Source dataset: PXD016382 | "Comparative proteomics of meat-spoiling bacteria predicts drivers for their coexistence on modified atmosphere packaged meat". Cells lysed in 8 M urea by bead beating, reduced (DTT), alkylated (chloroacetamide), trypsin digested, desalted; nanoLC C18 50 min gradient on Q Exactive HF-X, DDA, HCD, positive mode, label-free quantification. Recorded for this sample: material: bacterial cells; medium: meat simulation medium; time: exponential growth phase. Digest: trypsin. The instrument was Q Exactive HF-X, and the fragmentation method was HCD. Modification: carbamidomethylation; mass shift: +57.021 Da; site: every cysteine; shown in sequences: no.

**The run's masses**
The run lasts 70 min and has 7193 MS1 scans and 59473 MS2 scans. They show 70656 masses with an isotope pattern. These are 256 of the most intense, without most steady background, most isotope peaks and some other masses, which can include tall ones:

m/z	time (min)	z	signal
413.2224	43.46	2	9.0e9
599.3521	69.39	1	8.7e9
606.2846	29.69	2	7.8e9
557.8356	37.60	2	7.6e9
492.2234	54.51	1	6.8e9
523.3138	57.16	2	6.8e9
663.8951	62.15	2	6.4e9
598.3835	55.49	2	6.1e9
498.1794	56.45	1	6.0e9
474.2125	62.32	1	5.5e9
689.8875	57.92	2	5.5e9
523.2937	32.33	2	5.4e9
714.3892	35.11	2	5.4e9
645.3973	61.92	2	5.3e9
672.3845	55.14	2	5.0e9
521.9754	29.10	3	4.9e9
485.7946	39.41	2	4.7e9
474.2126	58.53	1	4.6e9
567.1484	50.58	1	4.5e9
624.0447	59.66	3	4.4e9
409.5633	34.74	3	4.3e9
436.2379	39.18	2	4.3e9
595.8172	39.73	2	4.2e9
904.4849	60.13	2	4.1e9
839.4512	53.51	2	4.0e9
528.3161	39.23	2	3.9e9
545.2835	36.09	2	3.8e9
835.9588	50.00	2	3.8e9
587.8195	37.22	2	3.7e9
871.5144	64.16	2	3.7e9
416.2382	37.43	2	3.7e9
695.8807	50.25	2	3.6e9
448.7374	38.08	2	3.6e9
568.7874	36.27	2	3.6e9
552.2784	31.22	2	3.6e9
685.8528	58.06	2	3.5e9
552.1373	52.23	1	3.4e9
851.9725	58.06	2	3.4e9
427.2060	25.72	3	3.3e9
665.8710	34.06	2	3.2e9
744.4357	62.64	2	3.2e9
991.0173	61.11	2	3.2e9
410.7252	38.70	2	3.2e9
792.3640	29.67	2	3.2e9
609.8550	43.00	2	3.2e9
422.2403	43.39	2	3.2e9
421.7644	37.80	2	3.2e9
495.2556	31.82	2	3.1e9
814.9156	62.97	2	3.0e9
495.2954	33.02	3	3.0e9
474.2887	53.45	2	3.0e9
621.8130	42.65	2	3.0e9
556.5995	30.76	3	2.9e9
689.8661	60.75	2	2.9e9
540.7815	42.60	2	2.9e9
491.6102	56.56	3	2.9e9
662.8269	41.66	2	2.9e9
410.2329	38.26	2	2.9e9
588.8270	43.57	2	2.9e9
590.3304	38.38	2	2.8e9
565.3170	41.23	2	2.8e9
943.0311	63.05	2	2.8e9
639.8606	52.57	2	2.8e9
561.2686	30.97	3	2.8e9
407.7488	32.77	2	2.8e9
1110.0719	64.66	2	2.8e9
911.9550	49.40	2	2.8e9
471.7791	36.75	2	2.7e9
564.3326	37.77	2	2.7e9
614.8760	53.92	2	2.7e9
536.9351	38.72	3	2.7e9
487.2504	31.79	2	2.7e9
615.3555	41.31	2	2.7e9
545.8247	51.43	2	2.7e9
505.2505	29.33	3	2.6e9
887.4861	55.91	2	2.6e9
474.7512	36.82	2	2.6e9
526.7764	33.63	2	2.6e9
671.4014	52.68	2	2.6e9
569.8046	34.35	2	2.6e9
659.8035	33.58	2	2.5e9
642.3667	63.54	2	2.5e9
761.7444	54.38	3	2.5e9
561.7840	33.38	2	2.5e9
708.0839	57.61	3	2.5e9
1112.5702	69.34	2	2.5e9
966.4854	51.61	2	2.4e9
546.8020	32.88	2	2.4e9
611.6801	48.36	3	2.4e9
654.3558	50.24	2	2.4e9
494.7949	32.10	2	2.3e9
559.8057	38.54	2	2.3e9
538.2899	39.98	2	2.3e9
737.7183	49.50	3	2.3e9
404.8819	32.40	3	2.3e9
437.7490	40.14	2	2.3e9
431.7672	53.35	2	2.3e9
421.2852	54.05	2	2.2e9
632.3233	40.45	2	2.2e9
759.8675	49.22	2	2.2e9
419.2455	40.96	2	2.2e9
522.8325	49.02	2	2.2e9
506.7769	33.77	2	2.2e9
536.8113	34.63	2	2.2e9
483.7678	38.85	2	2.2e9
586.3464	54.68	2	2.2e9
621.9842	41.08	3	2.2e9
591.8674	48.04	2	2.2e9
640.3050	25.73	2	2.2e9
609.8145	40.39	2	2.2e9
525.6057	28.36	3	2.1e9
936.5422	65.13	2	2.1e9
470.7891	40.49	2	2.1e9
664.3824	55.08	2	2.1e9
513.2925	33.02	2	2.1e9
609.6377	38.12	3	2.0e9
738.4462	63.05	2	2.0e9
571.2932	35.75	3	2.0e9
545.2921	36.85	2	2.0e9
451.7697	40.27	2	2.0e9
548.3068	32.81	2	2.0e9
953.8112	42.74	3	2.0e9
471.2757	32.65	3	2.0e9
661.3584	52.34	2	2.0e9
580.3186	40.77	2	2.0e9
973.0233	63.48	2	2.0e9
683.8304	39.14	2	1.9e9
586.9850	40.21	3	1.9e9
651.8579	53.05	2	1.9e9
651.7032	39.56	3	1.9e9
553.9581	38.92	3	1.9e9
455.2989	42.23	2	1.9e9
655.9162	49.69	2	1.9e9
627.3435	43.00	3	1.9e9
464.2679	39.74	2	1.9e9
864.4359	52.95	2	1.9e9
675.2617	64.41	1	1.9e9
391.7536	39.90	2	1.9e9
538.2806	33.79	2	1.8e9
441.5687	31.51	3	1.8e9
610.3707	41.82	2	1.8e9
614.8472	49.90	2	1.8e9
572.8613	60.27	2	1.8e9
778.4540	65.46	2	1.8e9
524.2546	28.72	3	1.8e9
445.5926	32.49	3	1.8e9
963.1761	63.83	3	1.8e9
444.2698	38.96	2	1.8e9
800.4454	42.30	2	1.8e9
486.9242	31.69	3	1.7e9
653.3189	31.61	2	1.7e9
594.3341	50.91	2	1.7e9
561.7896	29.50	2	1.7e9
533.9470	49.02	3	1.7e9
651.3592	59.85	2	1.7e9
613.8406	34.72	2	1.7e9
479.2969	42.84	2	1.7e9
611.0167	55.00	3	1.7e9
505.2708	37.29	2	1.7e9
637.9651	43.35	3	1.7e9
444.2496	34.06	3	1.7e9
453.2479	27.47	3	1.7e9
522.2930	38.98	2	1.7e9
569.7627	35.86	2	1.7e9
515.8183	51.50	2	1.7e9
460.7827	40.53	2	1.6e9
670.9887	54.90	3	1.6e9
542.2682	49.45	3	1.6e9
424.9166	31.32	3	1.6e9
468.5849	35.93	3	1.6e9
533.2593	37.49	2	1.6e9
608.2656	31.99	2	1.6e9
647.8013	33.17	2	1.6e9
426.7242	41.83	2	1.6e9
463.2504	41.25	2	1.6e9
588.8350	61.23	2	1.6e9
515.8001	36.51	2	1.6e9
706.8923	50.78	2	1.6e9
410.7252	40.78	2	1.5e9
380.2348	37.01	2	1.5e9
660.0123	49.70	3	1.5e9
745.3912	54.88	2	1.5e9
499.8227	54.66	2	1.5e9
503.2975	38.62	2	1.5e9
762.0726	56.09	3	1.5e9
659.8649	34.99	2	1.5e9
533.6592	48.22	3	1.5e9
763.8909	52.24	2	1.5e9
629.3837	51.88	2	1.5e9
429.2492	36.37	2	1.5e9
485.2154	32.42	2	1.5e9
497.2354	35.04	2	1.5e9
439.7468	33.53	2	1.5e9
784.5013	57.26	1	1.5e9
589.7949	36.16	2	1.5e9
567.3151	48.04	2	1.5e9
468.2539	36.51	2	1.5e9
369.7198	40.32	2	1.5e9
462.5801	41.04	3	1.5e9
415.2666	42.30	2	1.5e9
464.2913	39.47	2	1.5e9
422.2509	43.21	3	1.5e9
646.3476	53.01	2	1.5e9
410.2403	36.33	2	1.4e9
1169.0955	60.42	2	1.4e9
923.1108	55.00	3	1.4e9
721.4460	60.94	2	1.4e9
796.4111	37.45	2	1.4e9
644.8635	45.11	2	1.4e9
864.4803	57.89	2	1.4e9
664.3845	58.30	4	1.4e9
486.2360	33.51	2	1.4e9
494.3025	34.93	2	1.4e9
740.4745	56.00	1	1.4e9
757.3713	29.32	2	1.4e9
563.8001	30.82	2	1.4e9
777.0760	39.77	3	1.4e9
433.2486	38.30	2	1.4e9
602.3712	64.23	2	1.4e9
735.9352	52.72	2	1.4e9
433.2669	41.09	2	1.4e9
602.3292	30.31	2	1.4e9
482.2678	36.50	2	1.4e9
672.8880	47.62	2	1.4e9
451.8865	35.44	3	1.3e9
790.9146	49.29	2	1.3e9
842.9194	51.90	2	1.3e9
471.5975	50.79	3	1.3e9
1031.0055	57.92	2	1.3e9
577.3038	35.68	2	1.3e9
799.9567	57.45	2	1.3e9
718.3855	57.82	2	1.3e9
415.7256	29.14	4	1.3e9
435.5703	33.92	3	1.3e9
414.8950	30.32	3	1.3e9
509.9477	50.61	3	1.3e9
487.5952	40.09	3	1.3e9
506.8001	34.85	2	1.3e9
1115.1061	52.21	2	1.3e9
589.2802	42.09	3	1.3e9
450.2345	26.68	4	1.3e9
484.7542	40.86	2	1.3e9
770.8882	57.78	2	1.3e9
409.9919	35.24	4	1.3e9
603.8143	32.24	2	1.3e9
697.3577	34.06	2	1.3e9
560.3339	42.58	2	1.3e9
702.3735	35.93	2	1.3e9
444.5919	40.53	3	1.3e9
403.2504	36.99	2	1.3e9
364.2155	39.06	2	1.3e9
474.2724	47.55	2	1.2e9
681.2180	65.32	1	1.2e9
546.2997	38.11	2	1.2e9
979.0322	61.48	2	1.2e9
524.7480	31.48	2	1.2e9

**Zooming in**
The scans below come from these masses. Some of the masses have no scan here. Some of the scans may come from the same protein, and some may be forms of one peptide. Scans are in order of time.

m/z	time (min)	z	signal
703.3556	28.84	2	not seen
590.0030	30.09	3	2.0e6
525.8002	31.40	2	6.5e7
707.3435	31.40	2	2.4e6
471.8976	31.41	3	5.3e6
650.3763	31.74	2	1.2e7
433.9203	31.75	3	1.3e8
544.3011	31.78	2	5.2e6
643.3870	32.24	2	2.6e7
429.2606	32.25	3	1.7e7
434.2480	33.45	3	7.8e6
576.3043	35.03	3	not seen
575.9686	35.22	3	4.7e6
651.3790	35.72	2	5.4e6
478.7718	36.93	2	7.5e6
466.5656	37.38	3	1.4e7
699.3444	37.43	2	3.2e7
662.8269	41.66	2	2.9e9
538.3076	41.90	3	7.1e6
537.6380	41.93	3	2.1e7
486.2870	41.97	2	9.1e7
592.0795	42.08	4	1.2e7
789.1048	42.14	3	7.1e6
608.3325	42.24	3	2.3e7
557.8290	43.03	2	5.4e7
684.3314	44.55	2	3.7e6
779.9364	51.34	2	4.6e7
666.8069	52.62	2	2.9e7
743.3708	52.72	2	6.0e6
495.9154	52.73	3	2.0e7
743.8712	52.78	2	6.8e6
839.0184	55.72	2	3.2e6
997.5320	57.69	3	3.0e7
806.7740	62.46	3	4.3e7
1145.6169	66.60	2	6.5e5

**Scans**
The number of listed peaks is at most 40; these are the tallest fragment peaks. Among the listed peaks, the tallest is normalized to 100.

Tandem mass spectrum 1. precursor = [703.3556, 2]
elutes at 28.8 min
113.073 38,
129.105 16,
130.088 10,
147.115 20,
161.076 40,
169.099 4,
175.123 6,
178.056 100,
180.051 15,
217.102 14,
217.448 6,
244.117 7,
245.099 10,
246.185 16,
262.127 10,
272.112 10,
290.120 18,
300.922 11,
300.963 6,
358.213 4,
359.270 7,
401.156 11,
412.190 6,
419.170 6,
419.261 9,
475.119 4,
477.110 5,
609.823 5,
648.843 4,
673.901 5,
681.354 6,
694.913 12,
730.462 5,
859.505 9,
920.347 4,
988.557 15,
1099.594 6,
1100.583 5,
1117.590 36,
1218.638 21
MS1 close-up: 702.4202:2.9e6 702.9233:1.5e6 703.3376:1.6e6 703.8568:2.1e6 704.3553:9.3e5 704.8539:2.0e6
Fragment ions: -
Plausible peptides: unidentified

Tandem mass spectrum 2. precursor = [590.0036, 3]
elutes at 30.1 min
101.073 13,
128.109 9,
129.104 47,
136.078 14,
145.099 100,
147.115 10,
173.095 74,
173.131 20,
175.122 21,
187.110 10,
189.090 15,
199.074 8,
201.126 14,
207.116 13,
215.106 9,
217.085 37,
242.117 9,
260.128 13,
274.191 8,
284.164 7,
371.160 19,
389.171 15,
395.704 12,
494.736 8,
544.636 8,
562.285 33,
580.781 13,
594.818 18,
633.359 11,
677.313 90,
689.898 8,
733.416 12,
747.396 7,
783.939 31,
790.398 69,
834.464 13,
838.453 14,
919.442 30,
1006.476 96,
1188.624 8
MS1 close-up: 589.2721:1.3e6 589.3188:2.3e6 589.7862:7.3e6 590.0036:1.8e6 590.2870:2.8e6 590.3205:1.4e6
Fragment ions:
| m/z | ion |
|---|---|
| 147.115 | y_1 |
| 838.453 | y_7 |
| 633.359 | y_11++ |
| 689.898 | y_12++ |
| 733.416 | y_13++ |
| 783.939 | y_14++ |
| 834.464 | y_15++ |
| 201.126 | b_2 |
| 129.104 | y_1-H2O |
| 284.164 | b_3-H2O |
| 173.131 | a_2 |
Plausible peptides:
#1 VTTSLGELKPEKHEAK via the M+1 peak | highly likely, 90%

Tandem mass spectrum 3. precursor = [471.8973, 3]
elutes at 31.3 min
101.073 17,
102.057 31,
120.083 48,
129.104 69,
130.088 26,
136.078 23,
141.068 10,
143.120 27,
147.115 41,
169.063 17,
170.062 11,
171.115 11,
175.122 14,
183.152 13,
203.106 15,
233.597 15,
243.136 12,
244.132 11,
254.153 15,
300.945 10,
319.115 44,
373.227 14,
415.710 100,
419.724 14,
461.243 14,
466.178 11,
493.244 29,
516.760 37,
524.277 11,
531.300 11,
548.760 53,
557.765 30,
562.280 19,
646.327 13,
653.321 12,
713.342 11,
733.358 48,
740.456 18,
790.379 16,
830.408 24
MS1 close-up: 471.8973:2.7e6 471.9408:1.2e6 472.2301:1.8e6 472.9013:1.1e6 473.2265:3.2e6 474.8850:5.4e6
Fragment ions:
| m/z | ion |
|---|---|
| 147.115 | y_1 |
| 524.277 | y_4 |
| 653.321 | y_5 |
| 419.724 | y_7++ |
| 493.244 | y_8++ |
| 557.765 | y_9++ |
| 129.104 | y_1-H2O |
| 130.088 | y_1-NH3 |
| 461.243 | y_8-CH4SO++ |
| 548.760 | y_9-H2O++ |
| 169.063 | b_2-H2O |
| 102.057 | a_1 |
| 120.083 | imm. F |
Plausible peptides:
#1 EGLEM(ox)GKETFEK | almost certain, 99%

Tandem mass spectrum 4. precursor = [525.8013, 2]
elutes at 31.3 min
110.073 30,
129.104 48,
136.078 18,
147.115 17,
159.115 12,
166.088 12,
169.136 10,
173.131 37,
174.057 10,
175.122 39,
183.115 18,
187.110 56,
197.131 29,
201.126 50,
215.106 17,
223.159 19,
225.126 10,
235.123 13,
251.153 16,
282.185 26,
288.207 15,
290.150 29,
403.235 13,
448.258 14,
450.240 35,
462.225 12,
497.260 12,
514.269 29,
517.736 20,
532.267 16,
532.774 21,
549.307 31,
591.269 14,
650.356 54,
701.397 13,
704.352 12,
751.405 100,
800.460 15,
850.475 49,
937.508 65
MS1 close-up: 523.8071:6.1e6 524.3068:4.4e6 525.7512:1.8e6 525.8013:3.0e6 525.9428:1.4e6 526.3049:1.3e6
Fragment ions:
| m/z | ion |
|---|---|
| 175.122 | y_1 |
| 448.258 | y_4 |
| 549.307 | y_5 |
| 650.356 | y_6 |
| 751.405 | y_7 |
| 850.475 | y_8 |
| 937.508 | y_9 |
| 201.126 | b_2 |
| 183.115 | b_2-H2O |
| 282.185 | b_3-H2O |
| 173.131 | a_2 |
| 159.115 | SV-CO internal |
| 187.110 | SV internal |
Plausible peptides:
#1 ISVTTTTATR | almost certain, 99%

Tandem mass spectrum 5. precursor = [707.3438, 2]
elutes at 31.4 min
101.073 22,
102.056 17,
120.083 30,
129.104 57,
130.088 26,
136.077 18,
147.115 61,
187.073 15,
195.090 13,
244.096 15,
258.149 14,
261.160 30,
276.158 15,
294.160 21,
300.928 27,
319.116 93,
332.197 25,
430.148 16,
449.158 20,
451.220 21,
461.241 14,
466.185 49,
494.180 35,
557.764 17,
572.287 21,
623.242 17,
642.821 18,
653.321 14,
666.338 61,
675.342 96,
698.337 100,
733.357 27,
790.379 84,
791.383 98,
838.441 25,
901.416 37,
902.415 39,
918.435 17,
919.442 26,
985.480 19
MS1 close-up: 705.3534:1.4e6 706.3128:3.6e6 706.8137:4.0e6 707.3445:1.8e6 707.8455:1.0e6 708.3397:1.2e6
The same neutral mass as scan 3, at another charge and at about the same time. Recurring here: that scan's y_1, y_5 and y_9++.
Fragment ions:
| m/z | ion |
|---|---|
| 147.115 | y_1 |
| 276.158 | y_2 |
| 653.321 | y_5 |
| 838.441 | y_7 |
| 985.480 | y_8 |
| 557.764 | y_9++ |
| 642.821 | y_11++ |
| 187.073 | b_2 |
| 129.104 | y_1-H2O |
| 130.088 | y_1-NH3 |
| 258.149 | y_2-H2O |
| 102.056 | a_1 |
| 675.342 | precursor-CH4SO++ |
| 698.337 | precursor-H2O++ |
| 120.083 | imm. F |
Plausible peptides:
#1 EGLEM(ox)GKETFEK | almost certain, 99%

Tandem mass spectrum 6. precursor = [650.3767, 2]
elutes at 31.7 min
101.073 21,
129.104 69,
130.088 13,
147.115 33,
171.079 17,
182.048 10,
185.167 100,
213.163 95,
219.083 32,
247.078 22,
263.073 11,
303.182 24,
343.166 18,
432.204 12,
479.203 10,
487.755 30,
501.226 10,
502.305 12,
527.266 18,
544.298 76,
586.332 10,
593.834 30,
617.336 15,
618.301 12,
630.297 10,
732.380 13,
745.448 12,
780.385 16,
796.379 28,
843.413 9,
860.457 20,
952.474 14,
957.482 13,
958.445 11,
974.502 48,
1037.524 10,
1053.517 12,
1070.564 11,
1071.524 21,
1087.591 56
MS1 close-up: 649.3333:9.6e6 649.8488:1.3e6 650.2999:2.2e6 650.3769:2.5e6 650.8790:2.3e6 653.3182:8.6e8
Fragment ions:
| m/z | ion |
|---|---|
| 147.115 | y_1 |
| 502.305 | y_4 |
| 617.336 | y_5 |
| 860.457 | y_7 |
| 974.502 | y_8 |
| 487.755 | y_8++ |
| 1087.591 | y_9 |
| 544.298 | y_9++ |
| 593.834 | y_10++ |
| 213.163 | b_2 |
| 129.104 | y_1-H2O |
| 130.088 | y_1-NH3 |
| 957.482 | y_8-NH3 |
| 1070.564 | y_9-NH3 |
| 185.167 | a_2 |
| 343.166 | IND internal |
| 101.073 | imm. Q |
Plausible peptides:
#1 IVINDKDQNLK | almost certain, 99%

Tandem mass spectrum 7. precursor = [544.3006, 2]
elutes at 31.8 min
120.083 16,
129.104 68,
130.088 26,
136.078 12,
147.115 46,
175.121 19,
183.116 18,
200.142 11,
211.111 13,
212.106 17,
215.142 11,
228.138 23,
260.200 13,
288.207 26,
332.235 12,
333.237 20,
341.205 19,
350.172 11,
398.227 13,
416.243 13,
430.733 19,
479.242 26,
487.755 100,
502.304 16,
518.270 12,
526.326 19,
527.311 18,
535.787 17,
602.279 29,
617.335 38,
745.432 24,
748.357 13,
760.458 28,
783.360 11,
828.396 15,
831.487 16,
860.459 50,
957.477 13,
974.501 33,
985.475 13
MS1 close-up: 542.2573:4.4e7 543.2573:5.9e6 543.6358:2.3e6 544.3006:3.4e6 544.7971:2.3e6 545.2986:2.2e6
Relative to scan 6, the neutral mass is about 212.15 Da lighter. Recurring here: scan 6's y_1, y_4, y_5, y_7, y_8 and y_8++.
Fragment ions:
| m/z | ion |
|---|---|
| 147.115 | y_1 |
| 260.200 | y_2 |
| 502.304 | y_4 |
| 617.335 | y_5 |
| 745.432 | y_6 |
| 860.459 | y_7 |
| 430.733 | y_7++ |
| 974.501 | y_8 |
| 487.755 | y_8++ |
| 228.138 | b_2 |
| 828.396 | b_7 |
| 129.104 | y_1-H2O |
| 130.088 | y_1-NH3 |
| 957.477 | y_8-NH3 |
| 479.242 | y_8-NH3++ |
| 211.111 | b_2-NH3 |
| 200.142 | a_2 |
| 535.787 | precursor-NH3++ |
Plausible peptides:
#1 INDKDQNLK | almost certain, 99%

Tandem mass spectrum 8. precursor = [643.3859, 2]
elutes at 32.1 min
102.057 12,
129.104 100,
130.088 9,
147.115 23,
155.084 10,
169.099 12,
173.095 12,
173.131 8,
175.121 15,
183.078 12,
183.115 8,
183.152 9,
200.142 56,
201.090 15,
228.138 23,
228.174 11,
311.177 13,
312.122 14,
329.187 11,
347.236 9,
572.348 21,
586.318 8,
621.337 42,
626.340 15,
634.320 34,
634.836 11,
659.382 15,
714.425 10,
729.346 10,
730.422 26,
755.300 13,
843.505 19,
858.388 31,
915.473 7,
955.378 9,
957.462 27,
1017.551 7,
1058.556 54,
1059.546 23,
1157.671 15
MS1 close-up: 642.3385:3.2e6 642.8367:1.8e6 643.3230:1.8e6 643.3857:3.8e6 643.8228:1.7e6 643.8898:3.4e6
Fragment ions:
| m/z | ion |
|---|---|
| 147.115 | y_1 |
| 347.236 | y_3 |
| 572.348 | y_5 |
| 659.382 | y_6 |
| 730.422 | y_7 |
| 843.505 | y_8 |
| 1157.671 | y_11 |
| 228.174 | b_2 |
| 714.425 | b_7 |
| 129.104 | y_1-H2O |
| 130.088 | y_1-NH3 |
Plausible peptides:
#1 KVSQLASPQSLK | almost certain, 99%

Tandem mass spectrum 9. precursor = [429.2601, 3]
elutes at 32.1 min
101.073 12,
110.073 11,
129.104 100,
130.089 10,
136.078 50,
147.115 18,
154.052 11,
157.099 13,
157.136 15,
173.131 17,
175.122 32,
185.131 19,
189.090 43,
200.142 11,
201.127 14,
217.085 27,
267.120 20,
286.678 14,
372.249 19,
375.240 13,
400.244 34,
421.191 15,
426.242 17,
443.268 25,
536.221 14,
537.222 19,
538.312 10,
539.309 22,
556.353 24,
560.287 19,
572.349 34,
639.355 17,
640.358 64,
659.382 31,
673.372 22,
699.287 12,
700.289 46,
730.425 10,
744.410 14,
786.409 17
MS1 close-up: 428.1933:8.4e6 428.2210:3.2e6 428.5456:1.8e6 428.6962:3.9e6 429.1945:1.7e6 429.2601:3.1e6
The same neutral mass as scan 8, in a different charge state and at about the same time. Shared peaks include scan 8's y_1, y_5, y_6 and y_7.
Fragment ions:
| m/z | ion |
|---|---|
| 147.115 | y_1 |
| 572.349 | y_5 |
| 286.678 | y_5++ |
| 659.382 | y_6 |
| 730.425 | y_7 |
| 443.268 | b_4 |
| 556.353 | b_5 |
| 129.104 | y_1-H2O |
| 130.089 | y_1-NH3 |
| 426.242 | b_4-NH3 |
| 101.073 | imm. Q |
Plausible peptides:
#1 KVSQLASPQSLK | highly likely, 90%

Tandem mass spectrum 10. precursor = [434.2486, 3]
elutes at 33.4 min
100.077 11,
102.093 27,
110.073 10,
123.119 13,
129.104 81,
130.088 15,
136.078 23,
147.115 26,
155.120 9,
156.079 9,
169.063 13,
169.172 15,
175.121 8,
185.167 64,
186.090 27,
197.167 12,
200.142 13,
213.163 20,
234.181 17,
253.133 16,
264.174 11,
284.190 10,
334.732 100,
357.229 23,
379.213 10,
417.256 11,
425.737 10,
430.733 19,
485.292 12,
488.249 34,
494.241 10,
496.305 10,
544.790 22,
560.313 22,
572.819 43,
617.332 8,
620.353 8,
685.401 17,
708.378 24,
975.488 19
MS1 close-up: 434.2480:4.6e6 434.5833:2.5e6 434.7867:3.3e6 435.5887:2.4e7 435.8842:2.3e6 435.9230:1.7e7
Compared with scan 6, the neutral mass is about 0.99 Da heavier. Recurring here: that scan's b_2, y_1 and y_5. Moved by the same mass, divided by the ion's charge: scan 6's y_8 to 975.488, y_8++ to 488.249, y_9++ to 544.790.
Fragment ions:
| m/z | ion |
|---|---|
| 147.115 | y_1 |
| 617.332 | y_5 |
| 430.733 | y_7++ |
| 975.488 | y_8 |
| 488.249 | y_8++ |
| 544.790 | y_9++ |
| 213.163 | b_2 |
| 129.104 | y_1-H2O |
| 130.088 | y_1-NH3 |
| 185.167 | a_2 |
Plausible peptides:
#1 IVIN(deam)DKDQNLK | almost certain, 99%

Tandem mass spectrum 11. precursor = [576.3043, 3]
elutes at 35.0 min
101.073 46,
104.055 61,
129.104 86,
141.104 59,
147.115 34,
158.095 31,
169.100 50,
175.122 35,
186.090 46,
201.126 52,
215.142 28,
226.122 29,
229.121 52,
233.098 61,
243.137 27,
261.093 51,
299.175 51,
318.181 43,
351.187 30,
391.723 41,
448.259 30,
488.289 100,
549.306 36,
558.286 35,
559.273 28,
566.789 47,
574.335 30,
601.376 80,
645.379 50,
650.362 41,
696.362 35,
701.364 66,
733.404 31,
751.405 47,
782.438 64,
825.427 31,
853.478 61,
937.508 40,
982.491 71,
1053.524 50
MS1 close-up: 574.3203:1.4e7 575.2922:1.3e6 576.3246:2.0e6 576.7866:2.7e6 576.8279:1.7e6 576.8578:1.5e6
Fragment ions:
| m/z | ion |
|---|---|
| 175.122 | y_1 |
| 448.259 | y_4 |
| 549.306 | y_5 |
| 650.362 | y_6 |
| 751.405 | y_7 |
| 937.508 | y_9 |
| 733.404 | y_14++ |
| 261.093 | b_2 |
| 158.095 | y_1-NH3 |
| 233.098 | a_2 |
| 104.055 | imm. M |
Plausible peptides:
#1 MEATDKISVTTTTATR via the M+1 peak | highly likely, 90%

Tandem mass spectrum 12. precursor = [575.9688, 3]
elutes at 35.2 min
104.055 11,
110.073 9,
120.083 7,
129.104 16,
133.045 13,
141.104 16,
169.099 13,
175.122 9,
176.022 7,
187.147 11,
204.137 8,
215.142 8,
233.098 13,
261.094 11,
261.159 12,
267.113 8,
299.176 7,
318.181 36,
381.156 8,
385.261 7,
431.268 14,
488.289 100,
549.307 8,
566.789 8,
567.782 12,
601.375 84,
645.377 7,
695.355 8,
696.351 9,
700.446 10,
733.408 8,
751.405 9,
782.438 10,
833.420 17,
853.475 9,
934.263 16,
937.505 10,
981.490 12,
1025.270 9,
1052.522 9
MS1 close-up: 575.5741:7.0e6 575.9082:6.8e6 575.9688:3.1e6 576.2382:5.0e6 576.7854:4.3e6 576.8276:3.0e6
Against scan 4, this peptide measures about 675.30 Da heavier. The peaks in common include that scan's y_1, y_5, y_7 and y_9.
Fragment ions:
| m/z | ion |
|---|---|
| 175.122 | y_1 |
| 549.307 | y_5 |
| 751.405 | y_7 |
| 937.505 | y_9 |
| 733.408 | y_14++ |
| 261.094 | b_2 |
| 233.098 | a_2 |
| 104.055 | imm. M |
Plausible peptides:
#1 MEATDKISVTTTTATR | highly likely, 90%

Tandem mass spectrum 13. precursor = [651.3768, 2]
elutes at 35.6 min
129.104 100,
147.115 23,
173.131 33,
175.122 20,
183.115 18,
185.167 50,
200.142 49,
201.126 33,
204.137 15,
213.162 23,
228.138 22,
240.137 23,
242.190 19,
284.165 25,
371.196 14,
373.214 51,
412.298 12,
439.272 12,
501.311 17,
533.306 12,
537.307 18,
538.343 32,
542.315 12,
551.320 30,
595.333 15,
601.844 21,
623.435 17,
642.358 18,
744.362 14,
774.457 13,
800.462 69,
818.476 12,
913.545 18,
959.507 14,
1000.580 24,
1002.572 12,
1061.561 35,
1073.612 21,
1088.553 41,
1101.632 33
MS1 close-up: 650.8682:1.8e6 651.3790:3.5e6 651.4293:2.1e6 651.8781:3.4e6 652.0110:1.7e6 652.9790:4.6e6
Fragment ions:
| m/z | ion |
|---|---|
| 147.115 | y_1 |
| 373.214 | y_3 |
| 501.311 | y_4 |
| 800.462 | y_7 |
| 913.545 | y_8 |
| 1000.580 | y_9 |
| 1101.632 | y_10 |
| 551.320 | y_10++ |
| 601.844 | y_11++ |
| 201.126 | b_2 |
| 129.104 | y_1-H2O |
| 542.315 | y_10-H2O++ |
| 183.115 | b_2-H2O |
| 284.165 | b_3-H2O |
| 371.196 | b_4-H2O |
| 173.131 | a_2 |
| 242.190 | LK internal |
Plausible peptides:
#1 VTTSLGELKPEK | almost certain, 99%

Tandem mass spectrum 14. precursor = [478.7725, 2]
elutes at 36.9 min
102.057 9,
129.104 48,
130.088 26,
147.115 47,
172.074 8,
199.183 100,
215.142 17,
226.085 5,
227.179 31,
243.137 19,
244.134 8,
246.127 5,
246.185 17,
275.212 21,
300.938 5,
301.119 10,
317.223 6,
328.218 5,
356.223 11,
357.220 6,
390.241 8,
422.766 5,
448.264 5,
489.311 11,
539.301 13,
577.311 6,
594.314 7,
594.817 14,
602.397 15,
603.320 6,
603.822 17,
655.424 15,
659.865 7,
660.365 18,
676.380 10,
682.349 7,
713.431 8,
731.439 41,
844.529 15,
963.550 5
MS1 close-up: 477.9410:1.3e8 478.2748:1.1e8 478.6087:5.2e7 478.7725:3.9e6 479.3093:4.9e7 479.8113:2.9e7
Fragment ions: -
Plausible peptides: unknown

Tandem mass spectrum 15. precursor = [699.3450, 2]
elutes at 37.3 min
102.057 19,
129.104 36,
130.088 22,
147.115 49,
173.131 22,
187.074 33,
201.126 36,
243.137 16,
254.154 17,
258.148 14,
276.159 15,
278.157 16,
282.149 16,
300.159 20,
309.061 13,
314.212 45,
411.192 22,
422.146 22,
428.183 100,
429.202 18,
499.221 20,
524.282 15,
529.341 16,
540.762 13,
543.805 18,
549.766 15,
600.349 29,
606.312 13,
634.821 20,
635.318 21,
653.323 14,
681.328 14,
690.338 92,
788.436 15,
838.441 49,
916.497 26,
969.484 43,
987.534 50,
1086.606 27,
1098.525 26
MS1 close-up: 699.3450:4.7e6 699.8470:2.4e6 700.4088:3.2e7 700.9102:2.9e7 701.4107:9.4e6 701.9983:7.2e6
Against scan 3, the neutral mass is about 15.99 Da lighter. Recurring here: scan 3's y_1, y_4 and y_5. Shifted by that mass, divided by the ion's charge: scan 3's y_9++ to 549.766.
Fragment ions:
| m/z | ion |
|---|---|
| 147.115 | y_1 |
| 276.159 | y_2 |
| 524.282 | y_4 |
| 653.323 | y_5 |
| 838.441 | y_7 |
| 969.484 | y_8 |
| 1098.525 | y_9 |
| 549.766 | y_9++ |
| 606.312 | y_10++ |
| 634.821 | y_11++ |
| 187.074 | b_2 |
| 300.159 | b_3 |
| 429.202 | b_4 |
| 129.104 | y_1-H2O |
| 130.088 | y_1-NH3 |
| 258.148 | y_2-H2O |
| 635.318 | y_5-H2O |
| 540.762 | y_9-H2O++ |
| 282.149 | b_3-H2O |
| 411.192 | b_4-H2O |
| 102.057 | a_1 |
| 690.338 | precursor-H2O++ |
| 243.137 | LE internal |
Plausible peptides:
#1 EGLEMGKETFEK | almost certain, 99%

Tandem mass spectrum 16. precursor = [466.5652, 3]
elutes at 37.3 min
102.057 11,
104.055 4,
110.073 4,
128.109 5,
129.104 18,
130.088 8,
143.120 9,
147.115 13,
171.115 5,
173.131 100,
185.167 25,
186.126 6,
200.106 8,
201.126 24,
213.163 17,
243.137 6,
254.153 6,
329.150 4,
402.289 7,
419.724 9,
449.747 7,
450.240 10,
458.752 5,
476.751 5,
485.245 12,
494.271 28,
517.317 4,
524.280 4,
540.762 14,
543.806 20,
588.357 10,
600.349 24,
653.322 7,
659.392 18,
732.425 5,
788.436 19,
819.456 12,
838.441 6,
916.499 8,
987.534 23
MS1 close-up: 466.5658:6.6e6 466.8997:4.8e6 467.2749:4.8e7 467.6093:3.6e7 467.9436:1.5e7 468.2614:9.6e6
The same neutral mass as scan 15, at another charge and at about the same time. Recurring here: scan 15's y_1, y_4, y_5 and y_7.
Fragment ions:
| m/z | ion |
|---|---|
| 147.115 | y_1 |
| 524.280 | y_4 |
| 653.322 | y_5 |
| 838.441 | y_7 |
| 419.724 | y_7++ |
| 485.245 | y_8++ |
| 129.104 | y_1-H2O |
| 130.088 | y_1-NH3 |
| 540.762 | y_9-H2O++ |
| 102.057 | a_1 |
| 104.055 | imm. M |
Plausible peptides:
#1 EGLEMGKETFEK | highly likely, 90%
Looks chimeric with: SIIVAQEAADRVK [z=3] - b_2 201.126, y_3 402.289, y_4 517.317, y_5 588.357, y_6 659.392, y_7 788.436, y_8 916.499, y_9 987.534

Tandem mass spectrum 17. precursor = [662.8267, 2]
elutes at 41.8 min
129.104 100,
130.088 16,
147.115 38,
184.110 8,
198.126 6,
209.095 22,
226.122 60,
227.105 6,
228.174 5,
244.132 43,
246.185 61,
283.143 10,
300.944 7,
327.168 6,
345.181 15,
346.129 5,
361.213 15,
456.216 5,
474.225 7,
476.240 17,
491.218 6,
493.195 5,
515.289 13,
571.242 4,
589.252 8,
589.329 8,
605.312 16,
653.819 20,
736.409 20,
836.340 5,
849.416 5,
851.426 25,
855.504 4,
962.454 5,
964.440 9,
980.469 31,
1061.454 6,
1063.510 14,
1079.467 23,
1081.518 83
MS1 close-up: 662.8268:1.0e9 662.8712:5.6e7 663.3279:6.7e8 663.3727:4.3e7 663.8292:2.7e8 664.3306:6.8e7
Fragment ions:
| m/z | ion |
|---|---|
| 147.115 | y_1 |
| 246.185 | y_2 |
| 361.213 | y_3 |
| 476.240 | y_4 |
| 589.329 | y_5 |
| 851.426 | y_7 |
| 980.469 | y_8 |
| 1081.518 | y_9 |
| 605.312 | y_10++ |
| 244.132 | b_2 |
| 345.181 | b_3 |
| 474.225 | b_4 |
| 589.252 | b_5 |
| 849.416 | b_7 |
| 964.440 | b_8 |
| 1079.467 | b_9 |
| 129.104 | y_1-H2O |
| 130.088 | y_1-NH3 |
| 228.174 | y_2-H2O |
| 962.454 | y_8-H2O |
| 1063.510 | y_9-H2O |
| 226.122 | b_2-H2O |
| 227.105 | b_2-NH3 |
| 327.168 | b_3-H2O |
| 456.216 | b_4-H2O |
| 571.242 | b_5-H2O |
| 1061.454 | b_9-H2O |
| 653.819 | precursor-H2O++ |
| 346.129 | TED internal |
| 491.218 | DFID internal |
Plausible peptides:
#1 DKTEDFIDDVK | almost certain, 99%

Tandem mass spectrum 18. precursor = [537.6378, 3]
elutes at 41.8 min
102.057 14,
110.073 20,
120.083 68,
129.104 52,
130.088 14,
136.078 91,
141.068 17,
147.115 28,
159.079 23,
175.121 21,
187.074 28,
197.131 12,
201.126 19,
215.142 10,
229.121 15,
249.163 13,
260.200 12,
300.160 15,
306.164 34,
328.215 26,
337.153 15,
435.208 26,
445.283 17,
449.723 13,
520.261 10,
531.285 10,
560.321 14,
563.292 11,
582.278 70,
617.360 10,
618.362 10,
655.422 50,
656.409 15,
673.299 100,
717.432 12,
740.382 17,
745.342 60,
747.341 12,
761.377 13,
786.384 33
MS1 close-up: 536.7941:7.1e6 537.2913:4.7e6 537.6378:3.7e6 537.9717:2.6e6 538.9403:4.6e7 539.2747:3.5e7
Fragment ions:
| m/z | ion |
|---|---|
| 147.115 | y_1 |
| 260.200 | y_2 |
| 445.283 | y_4 |
| 655.422 | y_6 |
| 328.215 | y_6++ |
| 187.074 | b_2 |
| 300.160 | b_3 |
| 129.104 | y_1-H2O |
| 130.088 | y_1-NH3 |
| 159.079 | a_2 |
| 102.057 | imm. E |
Plausible peptides:
#1 GEILDKNGEPLANLK | highly likely, 90%

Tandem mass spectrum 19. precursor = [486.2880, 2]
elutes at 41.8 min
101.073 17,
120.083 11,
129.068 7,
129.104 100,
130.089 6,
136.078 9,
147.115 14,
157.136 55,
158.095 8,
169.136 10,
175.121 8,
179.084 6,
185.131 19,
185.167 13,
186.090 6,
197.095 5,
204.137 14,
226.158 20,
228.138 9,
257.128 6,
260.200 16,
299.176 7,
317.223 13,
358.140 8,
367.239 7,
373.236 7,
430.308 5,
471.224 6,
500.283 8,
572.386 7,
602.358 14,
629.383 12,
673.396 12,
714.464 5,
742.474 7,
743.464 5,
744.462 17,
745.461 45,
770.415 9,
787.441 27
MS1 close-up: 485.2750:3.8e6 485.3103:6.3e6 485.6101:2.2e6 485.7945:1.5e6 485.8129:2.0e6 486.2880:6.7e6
Fragment ions:
| m/z | ion |
|---|---|
| 147.115 | y_1 |
| 204.137 | y_2 |
| 317.223 | y_3 |
| 430.308 | y_4 |
| 602.358 | y_6 |
| 673.396 | y_7 |
| 787.441 | y_8 |
| 185.131 | b_2 |
| 299.176 | b_3 |
| 129.104 | y_1-H2O |
| 130.089 | y_1-NH3 |
| 770.415 | y_8-NH3 |
| 157.136 | a_2 |
| 358.140 | NAGD internal |
Plausible peptides:
#1 ALNAGDIIGK | almost certain, 99%

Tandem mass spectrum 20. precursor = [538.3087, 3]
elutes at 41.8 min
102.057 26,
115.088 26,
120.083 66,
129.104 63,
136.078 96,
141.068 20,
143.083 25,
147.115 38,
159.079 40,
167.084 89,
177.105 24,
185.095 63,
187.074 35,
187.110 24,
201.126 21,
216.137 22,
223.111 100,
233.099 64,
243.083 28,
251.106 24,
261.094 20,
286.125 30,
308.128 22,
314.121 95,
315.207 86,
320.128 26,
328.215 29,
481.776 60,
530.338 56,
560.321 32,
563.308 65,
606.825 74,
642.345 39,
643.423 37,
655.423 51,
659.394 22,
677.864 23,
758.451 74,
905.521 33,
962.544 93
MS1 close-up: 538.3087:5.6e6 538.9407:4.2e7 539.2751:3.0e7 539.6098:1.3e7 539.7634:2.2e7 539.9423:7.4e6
Fragment ions:
| m/z | ion |
|---|---|
| 147.115 | y_1 |
| 655.423 | y_6 |
| 328.215 | y_6++ |
| 187.074 | b_2 |
| 159.079 | a_2 |
Plausible peptides:
#1 GEILDKNGEPLANLK via the M+2 peak | less likely, 35%

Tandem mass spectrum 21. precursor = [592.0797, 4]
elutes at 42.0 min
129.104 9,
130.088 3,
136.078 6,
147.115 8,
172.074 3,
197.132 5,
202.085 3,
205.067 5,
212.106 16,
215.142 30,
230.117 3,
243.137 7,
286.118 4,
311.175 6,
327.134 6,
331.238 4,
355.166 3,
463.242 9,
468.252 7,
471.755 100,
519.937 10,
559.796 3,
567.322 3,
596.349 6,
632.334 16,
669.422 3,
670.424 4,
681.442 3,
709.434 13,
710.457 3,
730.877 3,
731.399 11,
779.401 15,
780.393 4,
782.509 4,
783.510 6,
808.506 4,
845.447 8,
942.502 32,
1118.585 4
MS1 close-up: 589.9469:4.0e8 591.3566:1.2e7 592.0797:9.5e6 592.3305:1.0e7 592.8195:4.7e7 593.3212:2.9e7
Fragment ions:
| m/z | ion |
|---|---|
| 147.115 | y_1 |
| 331.238 | y_3 |
| 1118.585 | y_11 |
| 559.796 | y_11++ |
| 730.877 | y_14++ |
| 779.401 | y_15++ |
| 519.937 | y_15+++ |
| 596.349 | b_6 |
| 709.434 | b_7 |
| 808.506 | b_8 |
| 129.104 | y_1-H2O |
| 130.088 | y_1-NH3 |
| 681.442 | a_7 |
Plausible peptides:
#1 KIPEAGIVPNDLGEGDAKTEAIK | highly likely, 90%
Looks chimeric with: EIPNVGEDALK [z=2] - b_2 243.137, y_6 632.334, y_7 731.399, y_8 845.447, y_9 942.502

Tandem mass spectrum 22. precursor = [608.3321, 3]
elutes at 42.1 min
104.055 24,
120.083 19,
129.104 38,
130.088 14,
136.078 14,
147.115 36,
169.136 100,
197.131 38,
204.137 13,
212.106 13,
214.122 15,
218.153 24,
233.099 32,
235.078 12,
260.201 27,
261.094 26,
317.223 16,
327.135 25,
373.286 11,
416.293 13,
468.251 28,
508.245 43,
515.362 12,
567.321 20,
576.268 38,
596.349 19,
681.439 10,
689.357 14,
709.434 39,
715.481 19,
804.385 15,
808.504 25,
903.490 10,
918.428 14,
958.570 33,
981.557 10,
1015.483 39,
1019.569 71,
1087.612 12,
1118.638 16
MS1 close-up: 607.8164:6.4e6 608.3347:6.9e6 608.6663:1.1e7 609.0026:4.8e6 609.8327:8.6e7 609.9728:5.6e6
Against scan 21, the neutral mass is about 542.32 Da lighter. The peaks in common include that scan's b_6, b_7, b_8 and y_1. Shifted by that mass, divided by the ion's charge: that scan's y_11 to 576.268 (y_6 here), y_15++ to 508.245 (y_10++ here).
Fragment ions:
| m/z | ion |
|---|---|
| 147.115 | y_1 |
| 218.153 | y_2 |
| 576.268 | y_6 |
| 689.357 | y_7 |
| 804.385 | y_8 |
| 918.428 | y_9 |
| 1015.483 | y_10 |
| 508.245 | y_10++ |
| 596.349 | b_6 |
| 709.434 | b_7 |
| 808.504 | b_8 |
| 129.104 | y_1-H2O |
| 130.088 | y_1-NH3 |
| 681.439 | a_7 |
| 327.135 | PND internal |
| 468.251 | PEAGI internal |
| 567.321 | PEAGIV internal |
Plausible peptides:
#1 KIPEAGIVPNDLGEGDAK | almost certain, 99%

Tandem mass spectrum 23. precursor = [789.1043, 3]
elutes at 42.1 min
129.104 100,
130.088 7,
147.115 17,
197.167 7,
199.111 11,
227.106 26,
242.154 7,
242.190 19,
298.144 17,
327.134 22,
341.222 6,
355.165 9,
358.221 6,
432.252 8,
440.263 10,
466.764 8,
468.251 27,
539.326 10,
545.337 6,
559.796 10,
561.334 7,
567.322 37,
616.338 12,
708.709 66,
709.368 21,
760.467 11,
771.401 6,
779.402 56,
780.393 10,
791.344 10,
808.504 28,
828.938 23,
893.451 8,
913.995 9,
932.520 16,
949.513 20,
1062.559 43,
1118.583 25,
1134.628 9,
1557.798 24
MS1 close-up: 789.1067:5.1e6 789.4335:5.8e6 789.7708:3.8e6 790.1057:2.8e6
Same neutral mass as scan 21, in a different charge state and at about the same time. The peaks in common include scan 21's b_8, y_1, y_11, y_11++ and y_15++.
Fragment ions:
| m/z | ion |
|---|---|
| 147.115 | y_1 |
| 561.334 | y_5 |
| 760.467 | y_7 |
| 932.520 | y_9 |
| 466.764 | y_9++ |
| 1118.583 | y_11 |
| 559.796 | y_11++ |
| 616.338 | y_12++ |
| 1557.798 | y_15 |
| 779.402 | y_15++ |
| 828.938 | y_16++ |
| 913.995 | y_18++ |
| 949.513 | y_19++ |
| 1062.559 | y_21++ |
| 708.709 | y_21+++ |
| 242.190 | b_2 |
| 539.326 | b_5 |
| 808.504 | b_8 |
| 1134.628 | b_11 |
| 129.104 | y_1-H2O |
| 130.088 | y_1-NH3 |
| 199.111 | PE-CO internal |
| 227.106 | PE internal |
| 242.154 | AGI internal |
| 298.144 | PEA internal |
| 327.134 | PND internal |
| 341.222 | AGIV internal |
| 355.165 | PEAG internal |
| 468.251 | PEAGI internal |
| 567.322 | PEAGIV internal |
Plausible peptides:
#1 KIPEAGIVPNDLGEGDAKTEAIK | almost certain, 99%

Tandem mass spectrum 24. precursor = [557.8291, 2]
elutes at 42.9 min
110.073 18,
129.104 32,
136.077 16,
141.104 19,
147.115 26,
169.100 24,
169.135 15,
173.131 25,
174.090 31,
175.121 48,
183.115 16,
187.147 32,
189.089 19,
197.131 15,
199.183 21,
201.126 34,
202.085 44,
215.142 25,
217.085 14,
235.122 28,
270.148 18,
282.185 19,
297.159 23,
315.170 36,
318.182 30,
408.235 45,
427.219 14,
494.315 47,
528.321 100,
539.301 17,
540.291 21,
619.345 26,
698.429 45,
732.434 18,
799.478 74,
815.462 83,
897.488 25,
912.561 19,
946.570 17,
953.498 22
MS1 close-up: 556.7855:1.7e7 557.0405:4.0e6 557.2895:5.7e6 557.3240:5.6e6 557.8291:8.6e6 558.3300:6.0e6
Fragment ions:
| m/z | ion |
|---|---|
| 147.115 | y_1 |
| 318.182 | y_4 |
| 528.321 | y_6 |
| 698.429 | y_8 |
| 799.478 | y_9 |
| 912.561 | y_10 |
| 202.085 | b_2 |
| 315.170 | b_3 |
| 129.104 | y_1-H2O |
| 297.159 | b_3-H2O |
| 174.090 | a_2 |
Plausible peptides:
#1 NSLTGLPIGGGK via the M+1 peak | highly likely, 90%

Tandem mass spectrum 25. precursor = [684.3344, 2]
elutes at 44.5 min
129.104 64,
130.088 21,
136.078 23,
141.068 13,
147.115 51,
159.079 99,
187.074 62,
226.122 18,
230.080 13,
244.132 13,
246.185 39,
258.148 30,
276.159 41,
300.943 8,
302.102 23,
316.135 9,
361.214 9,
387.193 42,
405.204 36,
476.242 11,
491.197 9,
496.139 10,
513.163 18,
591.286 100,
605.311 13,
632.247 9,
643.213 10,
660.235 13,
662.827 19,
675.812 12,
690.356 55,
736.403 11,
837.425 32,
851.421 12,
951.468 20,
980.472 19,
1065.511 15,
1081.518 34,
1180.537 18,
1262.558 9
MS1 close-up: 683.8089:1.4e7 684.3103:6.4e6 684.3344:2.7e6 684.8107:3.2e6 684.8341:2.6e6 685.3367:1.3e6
Relative to scan 17, the neutral mass is about 43.02 Da heavier. The peaks in common include scan 17's y_1, y_2, y_3, y_4, y_7, y_8, y_9 and y_10++.
Fragment ions:
| m/z | ion |
|---|---|
| 147.115 | y_1 |
| 246.185 | y_2 |
| 361.214 | y_3 |
| 476.242 | y_4 |
| 736.403 | y_6 |
| 851.421 | y_7 |
| 980.472 | y_8 |
| 1081.518 | y_9 |
| 605.311 | y_10++ |
| 129.104 | y_1-H2O |
| 130.088 | y_1-NH3 |
| 675.812 | precursor-NH3++ |
Plausible peptides:
#1 (carb)-DKTEDFIDDVK | more likely than not, 80%

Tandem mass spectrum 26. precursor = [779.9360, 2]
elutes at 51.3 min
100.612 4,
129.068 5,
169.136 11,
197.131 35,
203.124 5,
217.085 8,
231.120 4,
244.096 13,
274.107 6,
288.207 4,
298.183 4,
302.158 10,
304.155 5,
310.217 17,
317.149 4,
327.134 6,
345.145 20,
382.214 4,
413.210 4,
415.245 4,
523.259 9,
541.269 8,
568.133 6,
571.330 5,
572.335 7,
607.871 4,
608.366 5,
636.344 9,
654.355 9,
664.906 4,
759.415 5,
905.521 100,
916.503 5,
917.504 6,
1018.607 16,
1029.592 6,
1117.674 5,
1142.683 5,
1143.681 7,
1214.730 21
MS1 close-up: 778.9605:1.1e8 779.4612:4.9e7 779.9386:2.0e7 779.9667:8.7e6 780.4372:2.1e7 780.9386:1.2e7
Fragment ions:
| m/z | ion |
|---|---|
| 905.521 | y_8 |
| 1018.607 | y_9 |
| 1117.674 | y_10 |
| 1214.730 | y_11 |
| 607.871 | y_11++ |
| 129.068 | b_2 |
| 244.096 | b_3 |
| 345.145 | b_4 |
| 541.269 | b_6 |
| 654.355 | b_7 |
| 327.134 | b_4-H2O |
| 523.259 | b_6-H2O |
| 636.344 | b_7-H2O |
| 317.149 | a_4 |
| 169.136 | PV-CO internal |
| 197.131 | PV internal |
| 217.085 | DT internal |
| 274.107 | GDT internal |
| 310.217 | PVI internal |
| 382.214 | PGVQ internal |
| 413.210 | DTPV internal |
Plausible peptides:
#1 AGDTPVIPGVQYTLK | highly likely, 90%

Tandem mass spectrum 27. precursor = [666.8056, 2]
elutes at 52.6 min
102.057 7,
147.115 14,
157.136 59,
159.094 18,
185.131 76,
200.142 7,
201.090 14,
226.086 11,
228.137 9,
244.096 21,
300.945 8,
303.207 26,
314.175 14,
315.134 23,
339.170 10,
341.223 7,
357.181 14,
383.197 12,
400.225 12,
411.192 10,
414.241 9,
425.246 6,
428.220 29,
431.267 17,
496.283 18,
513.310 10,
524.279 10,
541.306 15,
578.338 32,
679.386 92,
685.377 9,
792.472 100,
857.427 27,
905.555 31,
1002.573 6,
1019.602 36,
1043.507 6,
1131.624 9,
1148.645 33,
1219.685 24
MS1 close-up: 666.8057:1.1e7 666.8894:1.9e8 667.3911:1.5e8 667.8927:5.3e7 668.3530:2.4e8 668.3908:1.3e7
Fragment ions:
| m/z | ion |
|---|---|
| 685.377 | y_5 |
| 857.427 | y_7 |
| 1043.507 | y_8 |
| 159.094 | imm. W |
Plausible peptides:
#1 DSSWGDYFVTR | highly likely, 90%

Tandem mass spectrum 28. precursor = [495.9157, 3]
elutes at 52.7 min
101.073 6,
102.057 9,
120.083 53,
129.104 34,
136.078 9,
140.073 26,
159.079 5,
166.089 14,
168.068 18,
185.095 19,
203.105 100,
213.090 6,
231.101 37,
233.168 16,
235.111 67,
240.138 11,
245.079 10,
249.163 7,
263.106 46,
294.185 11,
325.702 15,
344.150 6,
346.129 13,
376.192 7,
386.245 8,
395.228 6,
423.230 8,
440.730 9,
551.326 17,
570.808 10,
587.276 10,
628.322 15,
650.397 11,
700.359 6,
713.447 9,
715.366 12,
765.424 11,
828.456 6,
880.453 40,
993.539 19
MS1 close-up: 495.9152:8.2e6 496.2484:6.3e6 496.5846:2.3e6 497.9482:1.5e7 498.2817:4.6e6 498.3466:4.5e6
Fragment ions:
| m/z | ion |
|---|---|
| 166.089 | y_1 |
| 294.185 | y_2 |
| 423.230 | y_3 |
| 551.326 | y_4 |
| 650.397 | y_5 |
| 325.702 | y_5++ |
| 765.424 | y_6 |
| 880.453 | y_7 |
| 440.730 | y_7++ |
| 993.539 | y_8 |
| 570.808 | y_9++ |
| 628.322 | y_10++ |
| 231.101 | b_2 |
| 346.129 | b_3 |
| 213.090 | b_2-H2O |
| 203.105 | a_2 |
| 235.111 | DF-CO internal |
| 245.079 | ED internal |
| 263.106 | DF internal |
| 344.150 | IDD internal |
| 376.192 | DFI internal |
| 386.245 | KEK internal |
| 102.057 | imm. E |
| 120.083 | imm. F |
Plausible peptides:
#1 TEDFIDDVKEKF | almost certain, 99%

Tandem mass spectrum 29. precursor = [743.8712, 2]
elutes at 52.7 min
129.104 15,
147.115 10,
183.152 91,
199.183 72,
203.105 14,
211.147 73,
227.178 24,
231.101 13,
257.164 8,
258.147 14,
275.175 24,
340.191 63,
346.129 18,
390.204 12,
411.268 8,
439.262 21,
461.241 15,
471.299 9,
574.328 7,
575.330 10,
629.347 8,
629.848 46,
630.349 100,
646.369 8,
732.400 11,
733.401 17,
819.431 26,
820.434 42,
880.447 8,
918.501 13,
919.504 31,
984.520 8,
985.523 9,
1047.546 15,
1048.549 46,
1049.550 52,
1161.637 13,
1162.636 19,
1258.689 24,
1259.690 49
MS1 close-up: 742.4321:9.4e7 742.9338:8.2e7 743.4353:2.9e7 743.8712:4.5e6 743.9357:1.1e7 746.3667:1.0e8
Fragment ions:
| m/z | ion |
|---|---|
| 880.447 | y_7 |
| 231.101 | b_2 |
| 346.129 | b_3 |
| 203.105 | a_2 |
Plausible peptides:
#1 TEDFIDDVKEKF via the M+1 peak | about even, 40%

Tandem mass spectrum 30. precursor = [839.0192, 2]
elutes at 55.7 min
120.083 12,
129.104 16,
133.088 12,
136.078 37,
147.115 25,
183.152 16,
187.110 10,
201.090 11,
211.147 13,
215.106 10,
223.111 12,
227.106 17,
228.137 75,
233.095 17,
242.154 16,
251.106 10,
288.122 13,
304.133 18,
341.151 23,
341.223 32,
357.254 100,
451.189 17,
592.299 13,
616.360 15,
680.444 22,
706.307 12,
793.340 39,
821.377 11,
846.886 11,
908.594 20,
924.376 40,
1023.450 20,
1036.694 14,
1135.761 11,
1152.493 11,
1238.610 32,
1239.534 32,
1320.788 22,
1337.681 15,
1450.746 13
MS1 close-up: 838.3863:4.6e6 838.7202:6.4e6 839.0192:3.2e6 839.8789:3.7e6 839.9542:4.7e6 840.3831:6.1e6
Fragment ions:
| m/z | ion |
|---|---|
| 147.115 | y_1 |
| 357.254 | y_3 |
| 908.594 | y_8 |
| 1036.694 | y_9 |
| 1135.761 | y_10 |
| 228.137 | b_2 |
| 1320.788 | b_12 |
| 129.104 | y_1-H2O |
Plausible peptides:
#1 LNAGWVKPELLVPIK | highly likely, 90%
Looks chimeric with: VQLVGDDLFVTNTEK [z=2] - b_3 341.223, y_5 592.299, y_11 1238.610, y_12 1337.681

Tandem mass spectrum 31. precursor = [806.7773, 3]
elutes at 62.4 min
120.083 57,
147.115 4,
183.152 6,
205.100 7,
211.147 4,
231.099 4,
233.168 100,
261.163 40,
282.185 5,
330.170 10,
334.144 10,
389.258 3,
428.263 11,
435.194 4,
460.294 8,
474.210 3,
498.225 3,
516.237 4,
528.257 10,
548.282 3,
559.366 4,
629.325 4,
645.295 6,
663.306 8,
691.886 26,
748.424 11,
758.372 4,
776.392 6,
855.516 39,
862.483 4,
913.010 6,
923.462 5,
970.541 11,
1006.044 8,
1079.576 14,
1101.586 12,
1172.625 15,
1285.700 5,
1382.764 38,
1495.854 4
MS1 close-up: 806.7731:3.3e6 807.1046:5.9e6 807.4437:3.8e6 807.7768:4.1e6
Fragment ions:
| m/z | ion |
|---|---|
| 147.115 | y_1 |
| 389.258 | y_3 |
| 460.294 | y_4 |
| 559.366 | y_5 |
| 855.516 | y_8 |
| 428.263 | y_8++ |
| 970.541 | y_9 |
| 1101.586 | y_10 |
| 1172.625 | y_11 |
| 1285.700 | y_12 |
| 1382.764 | y_13 |
| 691.886 | y_13++ |
| 1495.854 | y_14 |
| 748.424 | y_14++ |
| 862.483 | y_16++ |
| 913.010 | y_17++ |
| 1006.044 | y_19++ |
| 1079.576 | y_20++ |
| 261.163 | b_2 |
| 923.462 | b_8 |
| 233.168 | a_2 |
| 183.152 | LP-CO internal |
| 205.100 | FG internal |
| 211.147 | LP internal |
| 231.099 | ET internal |
| 282.185 | PIA internal |
| 330.170 | TLD internal |
| 334.144 | FGE internal |
| 435.194 | FGET internal |
| 528.257 | PIAMD internal |
| 120.083 | imm. F |
Plausible peptides:
#1 FIFGETLDLPIAMDPAQVANKK | almost certain, 99%

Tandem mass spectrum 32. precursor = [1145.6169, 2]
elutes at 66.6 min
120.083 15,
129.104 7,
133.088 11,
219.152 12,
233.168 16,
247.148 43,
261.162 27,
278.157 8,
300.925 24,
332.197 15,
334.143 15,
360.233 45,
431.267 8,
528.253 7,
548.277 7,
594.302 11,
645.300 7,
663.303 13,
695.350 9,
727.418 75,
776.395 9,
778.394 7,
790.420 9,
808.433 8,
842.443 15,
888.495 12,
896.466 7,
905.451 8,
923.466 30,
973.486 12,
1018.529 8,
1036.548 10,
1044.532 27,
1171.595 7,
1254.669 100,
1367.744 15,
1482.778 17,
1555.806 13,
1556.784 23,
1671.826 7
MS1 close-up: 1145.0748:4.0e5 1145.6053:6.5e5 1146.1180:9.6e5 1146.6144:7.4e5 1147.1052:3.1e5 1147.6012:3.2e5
Compared with scan 31, this peptide measures about 128.09 Da lighter. Shared peaks include scan 31's b_2 and b_8. Shifted by that mass: scan 31's y_4 to 332.197 (y_3 here), y_5 to 431.267 (y_4 here), y_8 to 727.418 (y_7 here), y_9 to 842.443 (y_8 here), y_10 to 973.486 (y_9 here).
Fragment ions:
| m/z | ion |
|---|---|
| 332.197 | y_3 |
| 431.267 | y_4 |
| 727.418 | y_7 |
| 842.443 | y_8 |
| 973.486 | y_9 |
| 1044.532 | y_10 |
| 1254.669 | y_12 |
| 1367.744 | y_13 |
| 1482.778 | y_14 |
| 261.162 | b_2 |
| 594.302 | b_5 |
| 695.350 | b_6 |
| 808.433 | b_7 |
| 923.466 | b_8 |
| 1036.548 | b_9 |
| 129.104 | y_1-H2O |
| 790.420 | b_7-H2O |
| 905.451 | b_8-H2O |
| 1018.529 | b_9-H2O |
| 233.168 | a_2 |
| 334.143 | FGE internal |
| 528.253 | PIAMD internal |
| 120.083 | imm. F |
Plausible peptides:
#1 FIFGETLDLPIAMDPAQVANK | highly likely, 90%

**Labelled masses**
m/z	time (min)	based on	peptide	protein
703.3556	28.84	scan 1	unassigned	-
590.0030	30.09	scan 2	VTTSLGELKPEKHEAK via the M+1 peak	Penicillin-binding protein (A0A7Z8D0D1)
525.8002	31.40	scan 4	ISVTTTTATR	Penicillin-binding protein (A0A7Z8D0D1)
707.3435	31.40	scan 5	EGLEM(ox)GKETFEK	Penicillin-binding protein (A0A7Z8D0D1)
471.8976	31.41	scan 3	EGLEM(ox)GKETFEK	Penicillin-binding protein (A0A7Z8D0D1)
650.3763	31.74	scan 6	IVINDKDQNLK	Penicillin-binding protein (A0A7Z8D0D1)
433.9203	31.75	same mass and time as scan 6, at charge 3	IVINDKDQNLK	Penicillin-binding protein (A0A7Z8D0D1)
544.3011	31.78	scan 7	INDKDQNLK	Penicillin-binding protein (A0A7Z8D0D1)
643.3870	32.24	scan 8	KVSQLASPQSLK	Penicillin-binding protein (A0A7Z8D0D1)
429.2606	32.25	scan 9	KVSQLASPQSLK	Penicillin-binding protein (A0A7Z8D0D1)
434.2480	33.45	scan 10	IVIN(deam)DKDQNLK	Penicillin-binding protein (A0A7Z8D0D1)
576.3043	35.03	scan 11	MEATDKISVTTTTATR via the M+1 peak	Penicillin-binding protein (A0A7Z8D0D1)
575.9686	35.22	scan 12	MEATDKISVTTTTATR	Penicillin-binding protein (A0A7Z8D0D1)
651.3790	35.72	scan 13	VTTSLGELKPEK	Penicillin-binding protein (A0A7Z8D0D1)
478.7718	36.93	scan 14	unassigned	-
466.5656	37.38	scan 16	EGLEMGKETFEK	Penicillin-binding protein (A0A7Z8D0D1)
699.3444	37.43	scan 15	EGLEMGKETFEK	Penicillin-binding protein (A0A7Z8D0D1)
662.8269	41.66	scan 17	DKTEDFIDDVK	CsbD family protein (A0A2R8A3H7)
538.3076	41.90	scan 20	GEILDKNGEPLANLK via the M+2 peak (only a guess)	Penicillin-binding protein (A0A7Z8D0D1), if the peptide is right
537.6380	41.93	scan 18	GEILDKNGEPLANLK	Penicillin-binding protein (A0A7Z8D0D1)
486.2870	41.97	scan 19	ALNAGDIIGK	Penicillin-binding protein (A0A7Z8D0D1)
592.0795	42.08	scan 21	KIPEAGIVPNDLGEGDAKTEAIK	Penicillin-binding protein (A0A7Z8D0D1)
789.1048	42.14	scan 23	KIPEAGIVPNDLGEGDAKTEAIK	Penicillin-binding protein (A0A7Z8D0D1)
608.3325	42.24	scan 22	KIPEAGIVPNDLGEGDAK	Penicillin-binding protein (A0A7Z8D0D1)
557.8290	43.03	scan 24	NSLTGLPIGGGK via the M+1 peak	Glutamate dehydrogenase (A0A5F0MCN0)
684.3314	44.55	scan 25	(carb)-DKTEDFIDDVK (uncertain)	CsbD family protein (A0A2R8A3H7), if the peptide is right
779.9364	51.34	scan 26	AGDTPVIPGVQYTLK	Penicillin-binding protein (A0A7Z8D0D1)
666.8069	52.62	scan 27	DSSWGDYFVTR	Penicillin-binding protein (A0A7Z8D0D1)
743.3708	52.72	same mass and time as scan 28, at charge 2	TEDFIDDVKEKF	CsbD family protein (A0A2R8A3H7)
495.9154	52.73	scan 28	TEDFIDDVKEKF	CsbD family protein (A0A2R8A3H7)
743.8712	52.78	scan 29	TEDFIDDVKEKF via the M+1 peak (only a guess)	CsbD family protein (A0A2R8A3H7), if the peptide is right
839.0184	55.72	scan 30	LNAGWVKPELLVPIK	Penicillin-binding protein (A0A7Z8D0D1)
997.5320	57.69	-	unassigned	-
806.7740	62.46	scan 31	FIFGETLDLPIAMDPAQVANKK	Penicillin-binding protein (A0A7Z8D0D1)
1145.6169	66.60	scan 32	FIFGETLDLPIAMDPAQVANK	Penicillin-binding protein (A0A7Z8D0D1)

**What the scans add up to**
- Scans 2, 3, 4, 5, 6, 7, 8, 9, 10, 11, 12, 13, 15, 16, 18, 19, 21, 22, 23, 26, 27, 30, 31 and 32: 17 peptides of Penicillin-binding protein (CKN69_01585, A0A7Z8D0D1). These scans cover residues 66-77, 126-141, 162-215, 232-246, 250-264, 295-304, 323-333, 458-468, 492-503 and 508-529 of its 677 residues. Scan 20 may belong here too.
- Scans 17 and 28: 2 peptides of CsbD family protein (CKN69_06385, A0A2R8A3H7). These scans cover residues 50-63 of its 63 residues. Scans 25 and 29 may belong here too.